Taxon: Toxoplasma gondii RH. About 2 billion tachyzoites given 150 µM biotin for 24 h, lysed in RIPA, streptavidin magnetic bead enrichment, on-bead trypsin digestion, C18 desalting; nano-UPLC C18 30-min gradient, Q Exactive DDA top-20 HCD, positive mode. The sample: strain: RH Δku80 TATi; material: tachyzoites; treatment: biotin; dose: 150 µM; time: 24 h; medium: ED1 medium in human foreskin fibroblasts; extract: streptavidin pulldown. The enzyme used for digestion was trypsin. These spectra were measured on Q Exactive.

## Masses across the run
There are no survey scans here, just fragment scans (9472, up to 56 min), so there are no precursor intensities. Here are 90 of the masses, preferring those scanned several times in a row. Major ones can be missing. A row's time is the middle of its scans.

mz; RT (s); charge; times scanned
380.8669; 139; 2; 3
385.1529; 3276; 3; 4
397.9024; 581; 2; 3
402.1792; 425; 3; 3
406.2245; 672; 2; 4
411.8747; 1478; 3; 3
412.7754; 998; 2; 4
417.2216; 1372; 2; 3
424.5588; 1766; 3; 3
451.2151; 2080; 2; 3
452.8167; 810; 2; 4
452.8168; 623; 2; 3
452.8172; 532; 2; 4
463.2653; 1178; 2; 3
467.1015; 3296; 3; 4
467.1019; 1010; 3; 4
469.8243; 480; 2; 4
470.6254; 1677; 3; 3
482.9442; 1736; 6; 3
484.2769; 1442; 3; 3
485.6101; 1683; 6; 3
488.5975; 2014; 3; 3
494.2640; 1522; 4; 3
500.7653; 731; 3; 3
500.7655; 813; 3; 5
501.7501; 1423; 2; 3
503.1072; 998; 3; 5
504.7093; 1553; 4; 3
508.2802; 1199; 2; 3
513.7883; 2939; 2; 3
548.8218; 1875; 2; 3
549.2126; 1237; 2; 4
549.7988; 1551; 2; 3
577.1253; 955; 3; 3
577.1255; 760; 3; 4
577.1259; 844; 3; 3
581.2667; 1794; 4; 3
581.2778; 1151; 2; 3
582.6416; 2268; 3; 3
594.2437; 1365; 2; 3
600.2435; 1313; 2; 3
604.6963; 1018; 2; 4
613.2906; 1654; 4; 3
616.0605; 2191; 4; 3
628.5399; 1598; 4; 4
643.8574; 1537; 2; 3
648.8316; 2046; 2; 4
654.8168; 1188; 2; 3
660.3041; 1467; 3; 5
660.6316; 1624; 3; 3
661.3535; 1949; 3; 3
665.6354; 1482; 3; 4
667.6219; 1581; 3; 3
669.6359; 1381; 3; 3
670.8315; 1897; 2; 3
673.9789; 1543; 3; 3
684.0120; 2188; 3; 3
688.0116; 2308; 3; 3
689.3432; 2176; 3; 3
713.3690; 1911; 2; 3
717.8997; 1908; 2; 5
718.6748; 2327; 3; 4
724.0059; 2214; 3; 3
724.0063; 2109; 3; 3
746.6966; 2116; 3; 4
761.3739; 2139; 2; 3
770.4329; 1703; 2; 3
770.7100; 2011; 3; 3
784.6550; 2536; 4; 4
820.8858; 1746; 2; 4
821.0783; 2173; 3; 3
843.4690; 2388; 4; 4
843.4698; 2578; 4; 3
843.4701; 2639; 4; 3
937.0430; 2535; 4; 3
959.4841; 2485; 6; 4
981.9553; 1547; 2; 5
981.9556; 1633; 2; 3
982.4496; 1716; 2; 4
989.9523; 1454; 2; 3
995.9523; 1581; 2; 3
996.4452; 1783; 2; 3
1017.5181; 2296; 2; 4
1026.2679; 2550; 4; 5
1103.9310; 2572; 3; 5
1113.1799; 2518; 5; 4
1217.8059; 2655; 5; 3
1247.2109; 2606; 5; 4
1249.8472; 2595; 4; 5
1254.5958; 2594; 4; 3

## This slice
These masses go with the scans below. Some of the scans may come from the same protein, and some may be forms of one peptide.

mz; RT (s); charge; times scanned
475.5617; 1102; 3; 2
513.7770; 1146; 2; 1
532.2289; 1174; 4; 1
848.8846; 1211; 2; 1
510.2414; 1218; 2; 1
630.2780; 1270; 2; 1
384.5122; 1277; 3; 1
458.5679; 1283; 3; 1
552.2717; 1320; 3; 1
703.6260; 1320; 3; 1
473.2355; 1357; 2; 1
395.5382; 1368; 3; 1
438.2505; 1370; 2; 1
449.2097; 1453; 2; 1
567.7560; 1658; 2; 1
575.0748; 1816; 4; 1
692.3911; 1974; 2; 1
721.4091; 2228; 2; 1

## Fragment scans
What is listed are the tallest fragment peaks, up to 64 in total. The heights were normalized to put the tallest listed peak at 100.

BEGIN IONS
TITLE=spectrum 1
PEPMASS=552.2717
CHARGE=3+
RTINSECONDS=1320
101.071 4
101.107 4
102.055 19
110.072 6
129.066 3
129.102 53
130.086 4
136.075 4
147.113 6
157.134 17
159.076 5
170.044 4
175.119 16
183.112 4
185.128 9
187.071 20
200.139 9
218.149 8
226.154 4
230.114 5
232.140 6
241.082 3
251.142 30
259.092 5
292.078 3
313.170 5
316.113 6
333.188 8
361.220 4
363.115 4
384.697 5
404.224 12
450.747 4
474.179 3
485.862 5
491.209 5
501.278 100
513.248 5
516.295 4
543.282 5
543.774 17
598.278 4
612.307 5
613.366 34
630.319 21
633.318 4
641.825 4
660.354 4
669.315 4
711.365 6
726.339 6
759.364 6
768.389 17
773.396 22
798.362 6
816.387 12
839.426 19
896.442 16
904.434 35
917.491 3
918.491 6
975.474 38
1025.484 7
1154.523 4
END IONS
Best candidate: IGPKDEAGAGEEPATGR (confidence 0.99)
Identified fragments: 101.071 is internal AG-CO; 101.107 is immonium K; 102.055 is immonium E; 129.066 is internal AG; 159.076 is internal TG; 175.119 is y1; 187.071 is internal GE; 226.154 is internal PK; 230.114 is internal ATG; 232.140 is y2; 241.082 is internal EE-H2O; 251.142 is y5²⁺; 259.092 is internal EE; 316.113 is internal DEA; 333.188 is y3; 384.697 is b8²⁺; 404.224 is y4; 501.278 is y5; 513.248 is b11²⁺; 612.307 is y6-H2O; 630.319 is y6; 711.365 is b7; 759.364 is y7; 768.389 is b8; 816.387 is y8; 839.426 is b9; 896.442 is b10; 1025.484 is b11; 1154.523 is b12

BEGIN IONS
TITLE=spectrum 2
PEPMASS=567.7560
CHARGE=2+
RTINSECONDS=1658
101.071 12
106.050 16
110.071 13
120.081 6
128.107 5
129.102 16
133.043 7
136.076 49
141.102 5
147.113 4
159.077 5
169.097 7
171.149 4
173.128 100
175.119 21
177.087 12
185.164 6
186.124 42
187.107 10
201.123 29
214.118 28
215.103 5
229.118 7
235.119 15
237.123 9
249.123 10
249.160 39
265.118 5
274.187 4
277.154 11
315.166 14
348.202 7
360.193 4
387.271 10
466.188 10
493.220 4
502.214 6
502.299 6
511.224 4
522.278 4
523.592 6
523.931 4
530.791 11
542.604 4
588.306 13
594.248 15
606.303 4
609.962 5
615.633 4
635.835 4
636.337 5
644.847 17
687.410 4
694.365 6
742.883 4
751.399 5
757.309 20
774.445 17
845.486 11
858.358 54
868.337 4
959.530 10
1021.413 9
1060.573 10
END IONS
Best candidate: LYTYQMC(cam)R (confidence 0.99)
Identified fragments: 101.071 is immonium Q; 133.043 is immonium C(cam); 136.076 is immonium Y; 175.119 is y1; 249.160 is a2; 277.154 is b2; 360.193 is b3-H2O; 466.188 is y3; 502.214 is y7-H2O²⁺; 594.248 is y4; 757.309 is y5; 858.358 is y6; 1021.413 is y7

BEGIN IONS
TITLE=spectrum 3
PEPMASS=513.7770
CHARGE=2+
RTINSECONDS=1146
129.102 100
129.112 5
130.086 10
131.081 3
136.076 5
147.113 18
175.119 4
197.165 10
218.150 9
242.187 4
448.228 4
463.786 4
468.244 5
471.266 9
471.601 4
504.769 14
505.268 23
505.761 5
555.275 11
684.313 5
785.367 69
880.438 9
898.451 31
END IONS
Best candidate: KLTESSYAK (confidence 0.99)
Identified fragments: 129.102 is y1-H2O; 130.086 is y1-NH3; 136.076 is immonium Y; 147.113 is y1; 218.150 is y2; 242.187 is b2; 468.244 is y4; 504.769 is prec-H2O²⁺; 505.268 is prec-NH3²⁺; 555.275 is y5; 684.313 is y6; 785.367 is y7; 880.438 is b8; 898.451 is y8

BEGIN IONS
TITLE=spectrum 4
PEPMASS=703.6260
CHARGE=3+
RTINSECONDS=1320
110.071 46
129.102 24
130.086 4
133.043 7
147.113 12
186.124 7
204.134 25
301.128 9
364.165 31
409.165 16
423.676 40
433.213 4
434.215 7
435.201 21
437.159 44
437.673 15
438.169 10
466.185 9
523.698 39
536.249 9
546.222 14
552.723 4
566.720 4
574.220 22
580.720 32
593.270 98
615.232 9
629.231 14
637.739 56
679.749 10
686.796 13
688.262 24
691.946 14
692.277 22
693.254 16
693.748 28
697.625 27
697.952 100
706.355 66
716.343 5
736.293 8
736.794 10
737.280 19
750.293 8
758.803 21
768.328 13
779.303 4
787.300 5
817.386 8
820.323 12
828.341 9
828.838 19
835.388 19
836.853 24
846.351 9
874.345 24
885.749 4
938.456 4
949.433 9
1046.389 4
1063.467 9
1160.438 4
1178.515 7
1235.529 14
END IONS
Best candidate: C(pyrocam)GVHHYHGDNNELGTAC(cam)GK (confidence 0.70)
Identified fragments: 110.071 is immonium H; 129.102 is y1-H2O; 130.086 is y1-NH3; 133.043 is immonium C(cam); 147.113 is y1; 186.124 is y2-H2O; 204.134 is y2; 301.128 is internal HY; 364.165 is y3; 409.165 is a4; 435.201 is y4; 437.159 is b4; 437.673 is b7²⁺; 466.185 is b8²⁺; 523.698 is b9²⁺; 536.249 is y5; 546.222 is a5; 574.220 is b5; 580.720 is b10²⁺; 593.270 is y6; 629.231 is b11-NH3²⁺; 637.739 is b11²⁺; 686.796 is y13²⁺; 693.254 is b12-H2O²⁺; 693.748 is b12-NH3²⁺; 697.625 is prec-H2O³⁺; 697.952 is prec-NH3³⁺; 706.355 is y7; 737.280 is b6; 750.293 is b13-NH3²⁺; 758.803 is b13²⁺; 768.328 is y14²⁺; 817.386 is y8-H2O; 828.341 is y15-NH3²⁺; 828.838 is b15-H2O²⁺; 835.388 is y8; 836.853 is y15²⁺; 874.345 is b7; 949.433 is y9; 1046.389 is b9; 1160.438 is b10; 1178.515 is y11; 1235.529 is y12

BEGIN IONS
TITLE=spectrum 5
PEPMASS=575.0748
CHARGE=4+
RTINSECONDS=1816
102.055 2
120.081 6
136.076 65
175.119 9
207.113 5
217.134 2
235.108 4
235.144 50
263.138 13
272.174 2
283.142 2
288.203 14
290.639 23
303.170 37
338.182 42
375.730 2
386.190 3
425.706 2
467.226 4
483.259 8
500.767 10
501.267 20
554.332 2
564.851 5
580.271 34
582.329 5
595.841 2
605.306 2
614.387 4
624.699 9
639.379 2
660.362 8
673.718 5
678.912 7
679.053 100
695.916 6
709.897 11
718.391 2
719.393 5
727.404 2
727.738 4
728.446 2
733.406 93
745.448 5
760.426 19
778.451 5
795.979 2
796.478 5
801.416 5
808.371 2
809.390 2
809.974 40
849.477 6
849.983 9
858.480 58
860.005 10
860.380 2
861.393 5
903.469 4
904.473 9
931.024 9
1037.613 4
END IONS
Best candidate: unidentified

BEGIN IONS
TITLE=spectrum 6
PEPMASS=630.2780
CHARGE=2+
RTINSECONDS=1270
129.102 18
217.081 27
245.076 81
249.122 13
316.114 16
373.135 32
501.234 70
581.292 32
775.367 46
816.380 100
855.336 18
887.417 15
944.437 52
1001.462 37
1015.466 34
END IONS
Against scan 1, this peptide measures about 395.25 Da lighter. Recurring here: scan 1's y8. Shifted by that mass: scan 1's b7 to 316.114 (b3 here), b8 to 373.135 (b4 here).
Best candidate: DEAGAGEEPATGR (confidence 0.90)
Identified fragments: 217.081 is a2; 245.076 is b2; 316.114 is b3; 373.135 is b4; 816.380 is y8; 887.417 is y9; 944.437 is y10; 1015.466 is y11

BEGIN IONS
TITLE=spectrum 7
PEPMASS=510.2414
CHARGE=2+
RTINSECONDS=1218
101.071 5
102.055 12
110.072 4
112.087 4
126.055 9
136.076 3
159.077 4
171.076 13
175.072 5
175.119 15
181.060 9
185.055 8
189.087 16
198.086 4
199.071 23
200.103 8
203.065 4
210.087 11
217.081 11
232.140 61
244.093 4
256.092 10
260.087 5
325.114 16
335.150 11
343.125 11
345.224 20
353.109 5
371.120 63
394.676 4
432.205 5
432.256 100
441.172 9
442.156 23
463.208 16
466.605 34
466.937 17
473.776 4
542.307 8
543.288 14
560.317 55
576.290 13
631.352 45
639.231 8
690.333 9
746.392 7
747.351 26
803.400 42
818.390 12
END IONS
Best candidate: ESGDAQSIGR (confidence 0.99)
Identified fragments: 101.071 is immonium Q; 102.055 is a1; 112.087 is immonium R-NH3; 175.119 is y1; 189.087 is a2; 199.071 is b2-H2O; 200.103 is internal AQ; 217.081 is b2; 232.140 is y2; 244.093 is internal GDA; 256.092 is b3-H2O; 260.087 is internal SGD; 345.224 is y3; 371.120 is b4-H2O; 432.256 is y4; 442.156 is b5-H2O; 542.307 is y5-H2O; 543.288 is y5-NH3; 560.317 is y5; 631.352 is y6; 803.400 is y8

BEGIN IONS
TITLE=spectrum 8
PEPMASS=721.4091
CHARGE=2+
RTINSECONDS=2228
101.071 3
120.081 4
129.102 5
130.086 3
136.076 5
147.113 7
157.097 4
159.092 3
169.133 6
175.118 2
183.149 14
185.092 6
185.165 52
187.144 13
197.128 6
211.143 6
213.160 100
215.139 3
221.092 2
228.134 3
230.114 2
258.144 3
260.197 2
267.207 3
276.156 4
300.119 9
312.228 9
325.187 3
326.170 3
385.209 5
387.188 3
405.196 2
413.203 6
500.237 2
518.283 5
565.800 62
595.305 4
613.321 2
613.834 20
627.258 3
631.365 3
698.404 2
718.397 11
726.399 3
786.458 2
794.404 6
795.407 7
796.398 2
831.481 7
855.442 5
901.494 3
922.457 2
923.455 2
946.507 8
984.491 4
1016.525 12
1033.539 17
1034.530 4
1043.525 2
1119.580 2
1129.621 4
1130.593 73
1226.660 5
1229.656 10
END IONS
Best candidate: LVVPSDISLLEEK (confidence 0.99)
Identified fragments: 129.102 is y1-H2O; 130.086 is y1-NH3; 147.113 is y1; 157.097 is internal PS-CO; 169.133 is internal VP-CO; 185.092 is internal PS; 185.165 is a2; 197.128 is internal VP; 213.160 is b2; 258.144 is y2-H2O; 276.156 is y2; 300.119 is internal PSD; 312.228 is b3; 387.188 is y3-H2O; 405.196 is y3; 413.203 is internal PSDI; 500.237 is internal PSDIS; 518.283 is y4; 565.800 is y10²⁺; 613.321 is internal PSDISL; 631.365 is y5; 718.397 is y6; 831.481 is y7; 946.507 is y8; 1033.539 is y9; 1130.593 is y10; 1229.656 is y11

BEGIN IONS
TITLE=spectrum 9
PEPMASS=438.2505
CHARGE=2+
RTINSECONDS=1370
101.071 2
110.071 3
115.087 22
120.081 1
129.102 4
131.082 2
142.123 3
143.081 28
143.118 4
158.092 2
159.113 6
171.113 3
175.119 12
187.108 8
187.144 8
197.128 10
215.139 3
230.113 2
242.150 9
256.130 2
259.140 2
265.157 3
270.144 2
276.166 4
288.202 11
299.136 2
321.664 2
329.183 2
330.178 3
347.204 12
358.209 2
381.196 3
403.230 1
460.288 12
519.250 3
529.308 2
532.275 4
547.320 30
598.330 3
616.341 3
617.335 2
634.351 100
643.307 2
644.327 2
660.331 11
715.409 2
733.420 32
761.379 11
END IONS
Best candidate: AAVSSLATR (confidence 0.99)
Identified fragments: 115.087 is a2; 143.081 is b2; 143.118 is internal AV-CO; 158.092 is y1-NH3; 159.113 is internal VS-CO; 171.113 is internal AV; 175.119 is y1; 187.108 is internal VS; 242.150 is b3; 259.140 is y2-NH3; 265.157 is y5-H2O²⁺; 276.166 is y2; 329.183 is b4; 330.178 is y3-NH3; 347.204 is y3; 358.209 is y7-H2O²⁺; 460.288 is y4; 547.320 is y5; 616.341 is y6-H2O; 634.351 is y6; 715.409 is y7-H2O; 733.420 is y7

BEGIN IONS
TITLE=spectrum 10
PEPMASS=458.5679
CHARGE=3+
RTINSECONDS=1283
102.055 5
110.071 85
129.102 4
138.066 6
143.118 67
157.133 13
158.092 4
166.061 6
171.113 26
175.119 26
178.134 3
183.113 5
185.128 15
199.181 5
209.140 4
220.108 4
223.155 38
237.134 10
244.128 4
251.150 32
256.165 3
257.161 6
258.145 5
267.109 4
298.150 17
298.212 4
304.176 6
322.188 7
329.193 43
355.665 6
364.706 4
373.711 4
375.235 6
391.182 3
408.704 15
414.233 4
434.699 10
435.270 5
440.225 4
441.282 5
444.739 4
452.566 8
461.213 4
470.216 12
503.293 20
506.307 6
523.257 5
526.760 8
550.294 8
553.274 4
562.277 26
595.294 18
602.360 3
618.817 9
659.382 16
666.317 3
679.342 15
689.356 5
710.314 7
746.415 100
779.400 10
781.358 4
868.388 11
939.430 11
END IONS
Best candidate: HLALASADHEPGR (confidence 0.99)
Identified fragments: 102.055 is immonium E; 110.071 is immonium H; 157.133 is internal LA-CO; 158.092 is y1-NH3; 175.119 is y1; 185.128 is internal LA; 223.155 is a2; 251.150 is b2; 256.165 is internal ALA; 267.109 is internal HE; 298.150 is y5²⁺; 298.212 is internal LAL; 304.176 is b3-H2O; 322.188 is b3; 329.193 is y3; 355.665 is y6²⁺; 391.182 is y7²⁺; 434.699 is y8²⁺; 435.270 is b4; 440.225 is y4-H2O; 452.566 is prec-H2O³⁺; 461.213 is y9-H2O²⁺; 470.216 is y9²⁺; 506.307 is b5; 523.257 is b10²⁺; 526.760 is y10²⁺; 553.274 is y11-H2O²⁺; 562.277 is y11²⁺; 595.294 is y5; 618.817 is y12²⁺; 710.314 is y6; 779.400 is b8; 781.358 is y7; 868.388 is y8; 939.430 is y9
Further peaks fit a co-eluting peptide: AVSGVQTVR [z=2] - 171.113 is b2; 258.145 is b3; 375.235 is y3; 414.233 is b5; 503.293 is y4; 602.360 is y5; 659.382 is y6; 746.415 is y7

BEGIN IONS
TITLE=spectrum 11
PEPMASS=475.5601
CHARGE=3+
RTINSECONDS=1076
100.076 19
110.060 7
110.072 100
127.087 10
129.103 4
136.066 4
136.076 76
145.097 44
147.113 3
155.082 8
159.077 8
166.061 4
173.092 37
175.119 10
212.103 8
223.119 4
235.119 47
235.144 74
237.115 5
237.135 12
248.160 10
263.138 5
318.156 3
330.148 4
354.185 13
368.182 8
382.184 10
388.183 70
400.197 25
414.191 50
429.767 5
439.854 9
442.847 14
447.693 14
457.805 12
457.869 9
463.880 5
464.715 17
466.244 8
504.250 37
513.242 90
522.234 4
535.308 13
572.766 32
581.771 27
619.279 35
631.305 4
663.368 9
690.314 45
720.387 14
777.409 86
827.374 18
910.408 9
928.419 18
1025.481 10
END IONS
Best candidate: YVHPTHADSNQR (confidence 0.99)
Identified fragments: 110.072 is immonium H; 136.076 is immonium Y; 175.119 is y1; 235.119 is internal HP; 235.144 is a2; 237.135 is internal VH; 263.138 is b2; 368.182 is b6²⁺; 382.184 is b3-H2O; 388.183 is y10³⁺; 400.197 is b3; 414.191 is y7²⁺; 464.715 is y8²⁺; 504.250 is y4; 513.242 is y9²⁺; 522.234 is internal PTHAD; 572.766 is y10-H2O²⁺; 581.771 is y10²⁺; 619.279 is y5; 631.305 is y11²⁺; 690.314 is y6; 827.374 is y7; 910.408 is y8-H2O; 928.419 is y8; 1025.481 is y9

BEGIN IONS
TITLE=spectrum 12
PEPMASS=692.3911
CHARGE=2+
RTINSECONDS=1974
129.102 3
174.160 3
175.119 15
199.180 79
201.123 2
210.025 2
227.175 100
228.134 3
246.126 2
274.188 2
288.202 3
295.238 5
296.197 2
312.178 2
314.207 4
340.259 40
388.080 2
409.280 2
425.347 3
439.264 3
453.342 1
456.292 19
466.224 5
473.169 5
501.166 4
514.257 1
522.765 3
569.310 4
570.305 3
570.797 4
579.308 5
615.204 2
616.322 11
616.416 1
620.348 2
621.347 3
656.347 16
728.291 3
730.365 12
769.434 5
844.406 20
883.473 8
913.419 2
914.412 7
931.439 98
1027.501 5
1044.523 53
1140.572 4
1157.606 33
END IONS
Best candidate: LIIISNNC(cam)PALR (confidence 0.99)
Identified fragments: 175.119 is y1; 199.180 is a2; 201.123 is internal IS; 227.175 is b2; 288.202 is y2; 296.197 is internal IIS-H2O; 314.207 is internal IIS; 340.259 is b3; 425.347 is a4; 439.264 is y4-NH3; 453.342 is b4; 456.292 is y4; 466.224 is y8²⁺; 514.257 is y9-NH3²⁺; 522.765 is y9²⁺; 570.305 is y10-H2O²⁺; 570.797 is y10-NH3²⁺; 579.308 is y10²⁺; 616.322 is y5; 730.365 is y6; 844.406 is y7; 914.412 is y8-NH3; 931.439 is y8; 1027.501 is y9-NH3; 1044.523 is y9; 1140.572 is y10-NH3; 1157.606 is y10

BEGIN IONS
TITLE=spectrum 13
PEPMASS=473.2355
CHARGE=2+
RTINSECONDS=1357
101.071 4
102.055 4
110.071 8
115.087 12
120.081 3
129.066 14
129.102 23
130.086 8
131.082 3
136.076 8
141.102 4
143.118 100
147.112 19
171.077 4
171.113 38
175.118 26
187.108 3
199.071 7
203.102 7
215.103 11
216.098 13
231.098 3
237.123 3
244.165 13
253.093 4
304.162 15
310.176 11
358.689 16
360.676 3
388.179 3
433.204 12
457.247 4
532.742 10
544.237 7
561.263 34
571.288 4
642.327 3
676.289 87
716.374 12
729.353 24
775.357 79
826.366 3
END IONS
Best candidate: GIVDQEER (confidence 0.99)
Identified fragments: 101.071 is immonium Q; 102.055 is immonium E; 143.118 is a2; 171.113 is b2; 175.118 is y1; 187.108 is internal VD-CO; 215.103 is internal VD; 304.162 is y2; 388.179 is y6²⁺; 433.204 is y3; 544.237 is y4-NH3; 561.263 is y4; 676.289 is y5; 775.357 is y6

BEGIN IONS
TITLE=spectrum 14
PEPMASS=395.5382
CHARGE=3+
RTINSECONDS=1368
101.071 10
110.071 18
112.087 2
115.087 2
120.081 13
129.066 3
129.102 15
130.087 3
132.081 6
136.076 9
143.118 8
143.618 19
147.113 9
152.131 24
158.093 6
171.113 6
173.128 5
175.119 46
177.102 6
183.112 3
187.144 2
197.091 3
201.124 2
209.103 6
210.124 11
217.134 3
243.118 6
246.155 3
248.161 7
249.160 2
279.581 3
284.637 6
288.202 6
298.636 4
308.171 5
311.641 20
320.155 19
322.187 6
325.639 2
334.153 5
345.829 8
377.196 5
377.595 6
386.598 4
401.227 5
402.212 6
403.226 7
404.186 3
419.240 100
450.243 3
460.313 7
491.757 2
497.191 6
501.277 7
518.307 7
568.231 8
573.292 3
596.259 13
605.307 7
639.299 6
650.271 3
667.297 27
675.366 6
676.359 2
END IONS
Best candidate: VAHC(cam)QAVPFR (confidence 0.99)
Identified fragments: 101.071 is immonium Q; 110.071 is immonium H; 112.087 is immonium R-NH3; 120.081 is immonium F; 143.118 is a2; 158.093 is y1-NH3; 171.113 is b2; 175.119 is y1; 209.103 is internal AH; 210.124 is y3²⁺; 298.636 is b5²⁺; 308.171 is b3; 322.187 is y2; 325.639 is b6-NH3²⁺; 334.153 is b6²⁺; 401.227 is y3-H2O; 402.212 is y3-NH3; 419.240 is y3; 497.191 is internal AHC(cam)Q; 518.307 is y4; 596.259 is b5; 639.299 is a6; 650.271 is b6-NH3; 667.297 is b6

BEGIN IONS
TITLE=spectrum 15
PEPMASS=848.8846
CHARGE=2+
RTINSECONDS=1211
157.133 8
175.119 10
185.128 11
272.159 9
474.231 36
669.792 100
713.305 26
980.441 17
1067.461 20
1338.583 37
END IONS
Best candidate: IASSPSSSSSSSSAPSDR (confidence 0.90)
Identified fragments: 157.133 is a2; 175.119 is y1; 185.128 is b2; 272.159 is b3; 474.231 is y4; 669.792 is y14²⁺; 713.305 is y15²⁺; 1067.461 is y11; 1338.583 is y14

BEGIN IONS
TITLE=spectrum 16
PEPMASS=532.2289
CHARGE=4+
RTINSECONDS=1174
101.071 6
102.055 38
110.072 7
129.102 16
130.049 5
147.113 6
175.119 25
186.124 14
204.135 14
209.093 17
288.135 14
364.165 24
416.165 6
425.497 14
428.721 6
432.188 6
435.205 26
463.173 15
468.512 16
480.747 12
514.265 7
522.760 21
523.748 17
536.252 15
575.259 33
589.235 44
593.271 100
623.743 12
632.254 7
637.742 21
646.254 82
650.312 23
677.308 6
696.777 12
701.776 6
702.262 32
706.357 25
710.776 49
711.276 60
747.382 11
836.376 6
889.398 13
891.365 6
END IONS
Best candidate: C(cam)GVHHYHGDNNELGTAC(cam)GK (confidence 0.99)
Identified fragments: 102.055 is immonium E; 110.072 is immonium H; 129.102 is y1-H2O; 147.113 is y1; 186.124 is y2-H2O; 204.135 is y2; 288.135 is y6-H2O²⁺; 364.165 is y3; 435.205 is y4; 536.252 is y5; 575.259 is y6-H2O; 589.235 is b10²⁺; 593.271 is y6; 637.742 is b11-NH3²⁺; 646.254 is b11²⁺; 701.776 is b12-H2O²⁺; 702.262 is b12-NH3²⁺; 706.357 is y7; 710.776 is b12²⁺; 711.276 is b12²⁺ M+1; 891.365 is b7

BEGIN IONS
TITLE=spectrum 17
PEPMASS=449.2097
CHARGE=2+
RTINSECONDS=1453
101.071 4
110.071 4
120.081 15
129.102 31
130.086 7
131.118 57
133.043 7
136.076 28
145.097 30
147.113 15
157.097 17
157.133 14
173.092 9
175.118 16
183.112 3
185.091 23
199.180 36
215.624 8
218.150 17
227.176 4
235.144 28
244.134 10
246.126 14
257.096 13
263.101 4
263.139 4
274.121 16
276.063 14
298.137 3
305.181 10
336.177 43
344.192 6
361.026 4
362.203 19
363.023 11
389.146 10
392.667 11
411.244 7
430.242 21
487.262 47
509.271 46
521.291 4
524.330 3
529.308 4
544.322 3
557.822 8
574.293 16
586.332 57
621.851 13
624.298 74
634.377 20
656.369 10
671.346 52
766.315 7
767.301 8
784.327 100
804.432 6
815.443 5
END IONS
Best candidate: LC(cam)DFGSAK (confidence 0.99)
Identified fragments: 120.081 is immonium F; 129.102 is y1-H2O; 130.086 is y1-NH3; 133.043 is immonium C(cam); 147.113 is y1; 173.092 is y4-NH3²⁺; 218.150 is y2; 246.126 is a2; 274.121 is b2; 305.181 is y3; 344.192 is y4-H2O; 362.203 is y4; 389.146 is b3; 392.667 is y7²⁺; 509.271 is y5; 624.298 is y6; 766.315 is y7-H2O; 767.301 is y7-NH3; 784.327 is y7

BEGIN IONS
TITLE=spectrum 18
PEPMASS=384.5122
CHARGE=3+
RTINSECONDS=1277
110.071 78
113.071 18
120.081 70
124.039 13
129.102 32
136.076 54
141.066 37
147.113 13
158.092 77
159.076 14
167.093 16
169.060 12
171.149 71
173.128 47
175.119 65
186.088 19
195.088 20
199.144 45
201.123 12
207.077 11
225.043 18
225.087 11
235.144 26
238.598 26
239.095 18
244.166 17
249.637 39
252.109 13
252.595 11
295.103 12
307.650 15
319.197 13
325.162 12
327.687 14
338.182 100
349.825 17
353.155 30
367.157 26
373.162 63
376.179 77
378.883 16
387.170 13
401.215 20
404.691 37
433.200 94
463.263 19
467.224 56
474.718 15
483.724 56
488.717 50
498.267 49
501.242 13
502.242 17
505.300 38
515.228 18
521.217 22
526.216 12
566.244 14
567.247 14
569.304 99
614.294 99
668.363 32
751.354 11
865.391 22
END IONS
Best candidate: NATGGHFEYR (confidence 0.99)
Identified fragments: 110.071 is immonium H; 120.081 is immonium F; 136.076 is immonium Y; 141.066 is internal TG-H2O; 158.092 is a2; 159.076 is internal TG; 167.093 is internal GH-CO; 169.060 is b2-NH3; 175.119 is y1; 186.088 is b2; 195.088 is internal GH; 252.109 is internal GGH; 307.650 is y4²⁺; 338.182 is y2; 353.155 is internal TGGH; 376.179 is y5²⁺; 404.691 is y6²⁺; 433.200 is y7²⁺; 467.224 is y3; 474.718 is y8-H2O²⁺; 483.724 is y8²⁺; 614.294 is y4; 751.354 is y5; 865.391 is y7

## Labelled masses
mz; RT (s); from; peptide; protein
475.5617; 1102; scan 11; YVHPTHADSNQR; Glucose-6-phosphate 1-dehydrogenase (B6KRW3)
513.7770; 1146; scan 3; KLTESSYAK; Glucose-6-phosphate 1-dehydrogenase (B6KRW3)
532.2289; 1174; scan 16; C(cam)GVHHYHGDNNELGTAC(cam)GK; 60S ribosomal protein L30, putative (B9PGL1)
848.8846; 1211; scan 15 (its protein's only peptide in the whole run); IASSPSSSSSSSSAPSDR; RNA pseudouridine synthase domain containing protein (B9QMH6) (rests on one peptide)
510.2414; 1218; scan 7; ESGDAQSIGR; Crooked neck-like protein 1, putative (A0A0F7V3Y6)
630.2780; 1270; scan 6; DEAGAGEEPATGR; glycine--tRNA ligase (B9QBW5)
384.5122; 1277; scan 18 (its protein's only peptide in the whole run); NATGGHFEYR; Eukaryotic translation initiation factor 4E,putative (B9Q6Y6) (rests on one peptide)
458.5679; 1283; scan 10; HLALASADHEPGR; Glucose-6-phosphate 1-dehydrogenase (B6KRW3)
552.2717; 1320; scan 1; IGPKDEAGAGEEPATGR; glycine--tRNA ligase (B9QBW5)
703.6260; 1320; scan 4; C(pyrocam)GVHHYHGDNNELGTAC(cam)GK (uncertain); 60S ribosomal protein L30, putative (B9PGL1), if the peptide is right
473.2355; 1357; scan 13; GIVDQEER; glycine--tRNA ligase (B9QBW5)
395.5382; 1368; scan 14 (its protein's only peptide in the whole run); VAHC(cam)QAVPFR; Clathrin coat assembly protein, putative (B9QKM4) (rests on one peptide)
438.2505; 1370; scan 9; AAVSSLATR; Glucose-6-phosphate 1-dehydrogenase (B6KRW3)
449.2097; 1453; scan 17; LC(cam)DFGSAK; CMGC kinase, GSK family TgPK3 (B9Q1F6)
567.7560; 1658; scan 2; LYTYQMC(cam)R; CMGC kinase, GSK family TgPK3 (B9Q1F6)
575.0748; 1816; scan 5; not assigned; -
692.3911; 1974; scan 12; LIIISNNC(cam)PALR; 60S ribosomal protein L30, putative (B9PGL1)
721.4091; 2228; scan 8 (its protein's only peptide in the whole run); LVVPSDISLLEEK; Integral membrane protein, DUF56 family protein,putative (A0A125YV32) (rests on one peptide)

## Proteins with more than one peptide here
- Scans 1, 6 and 13: 3 peptides of glycine--tRNA ligase (BN1205_077460, B9QBW5). These scans cover residues 301-317 and 637-644 of its 771 residues.
- Scans 2 and 17: 2 peptides of CMGC kinase, GSK family TgPK3 (BN1205_081010, B9Q1F6). These scans cover residues 155-162 and 193-200 of its 394 residues.
- Scans 3, 9, 10 and 11: 4 peptides of Glucose-6-phosphate 1-dehydrogenase (TGVEG_278830, B6KRW3). These scans cover residues 53-61, 96-104, 124-136 and 177-188 of its 878 residues.
- Scans 12 and 16: 2 peptides of 60S ribosomal protein L30, putative (BN1205_023410, B9PGL1). These scans cover residues 44-55 and 68-86 of its 108 residues. Scan 4 may belong here too.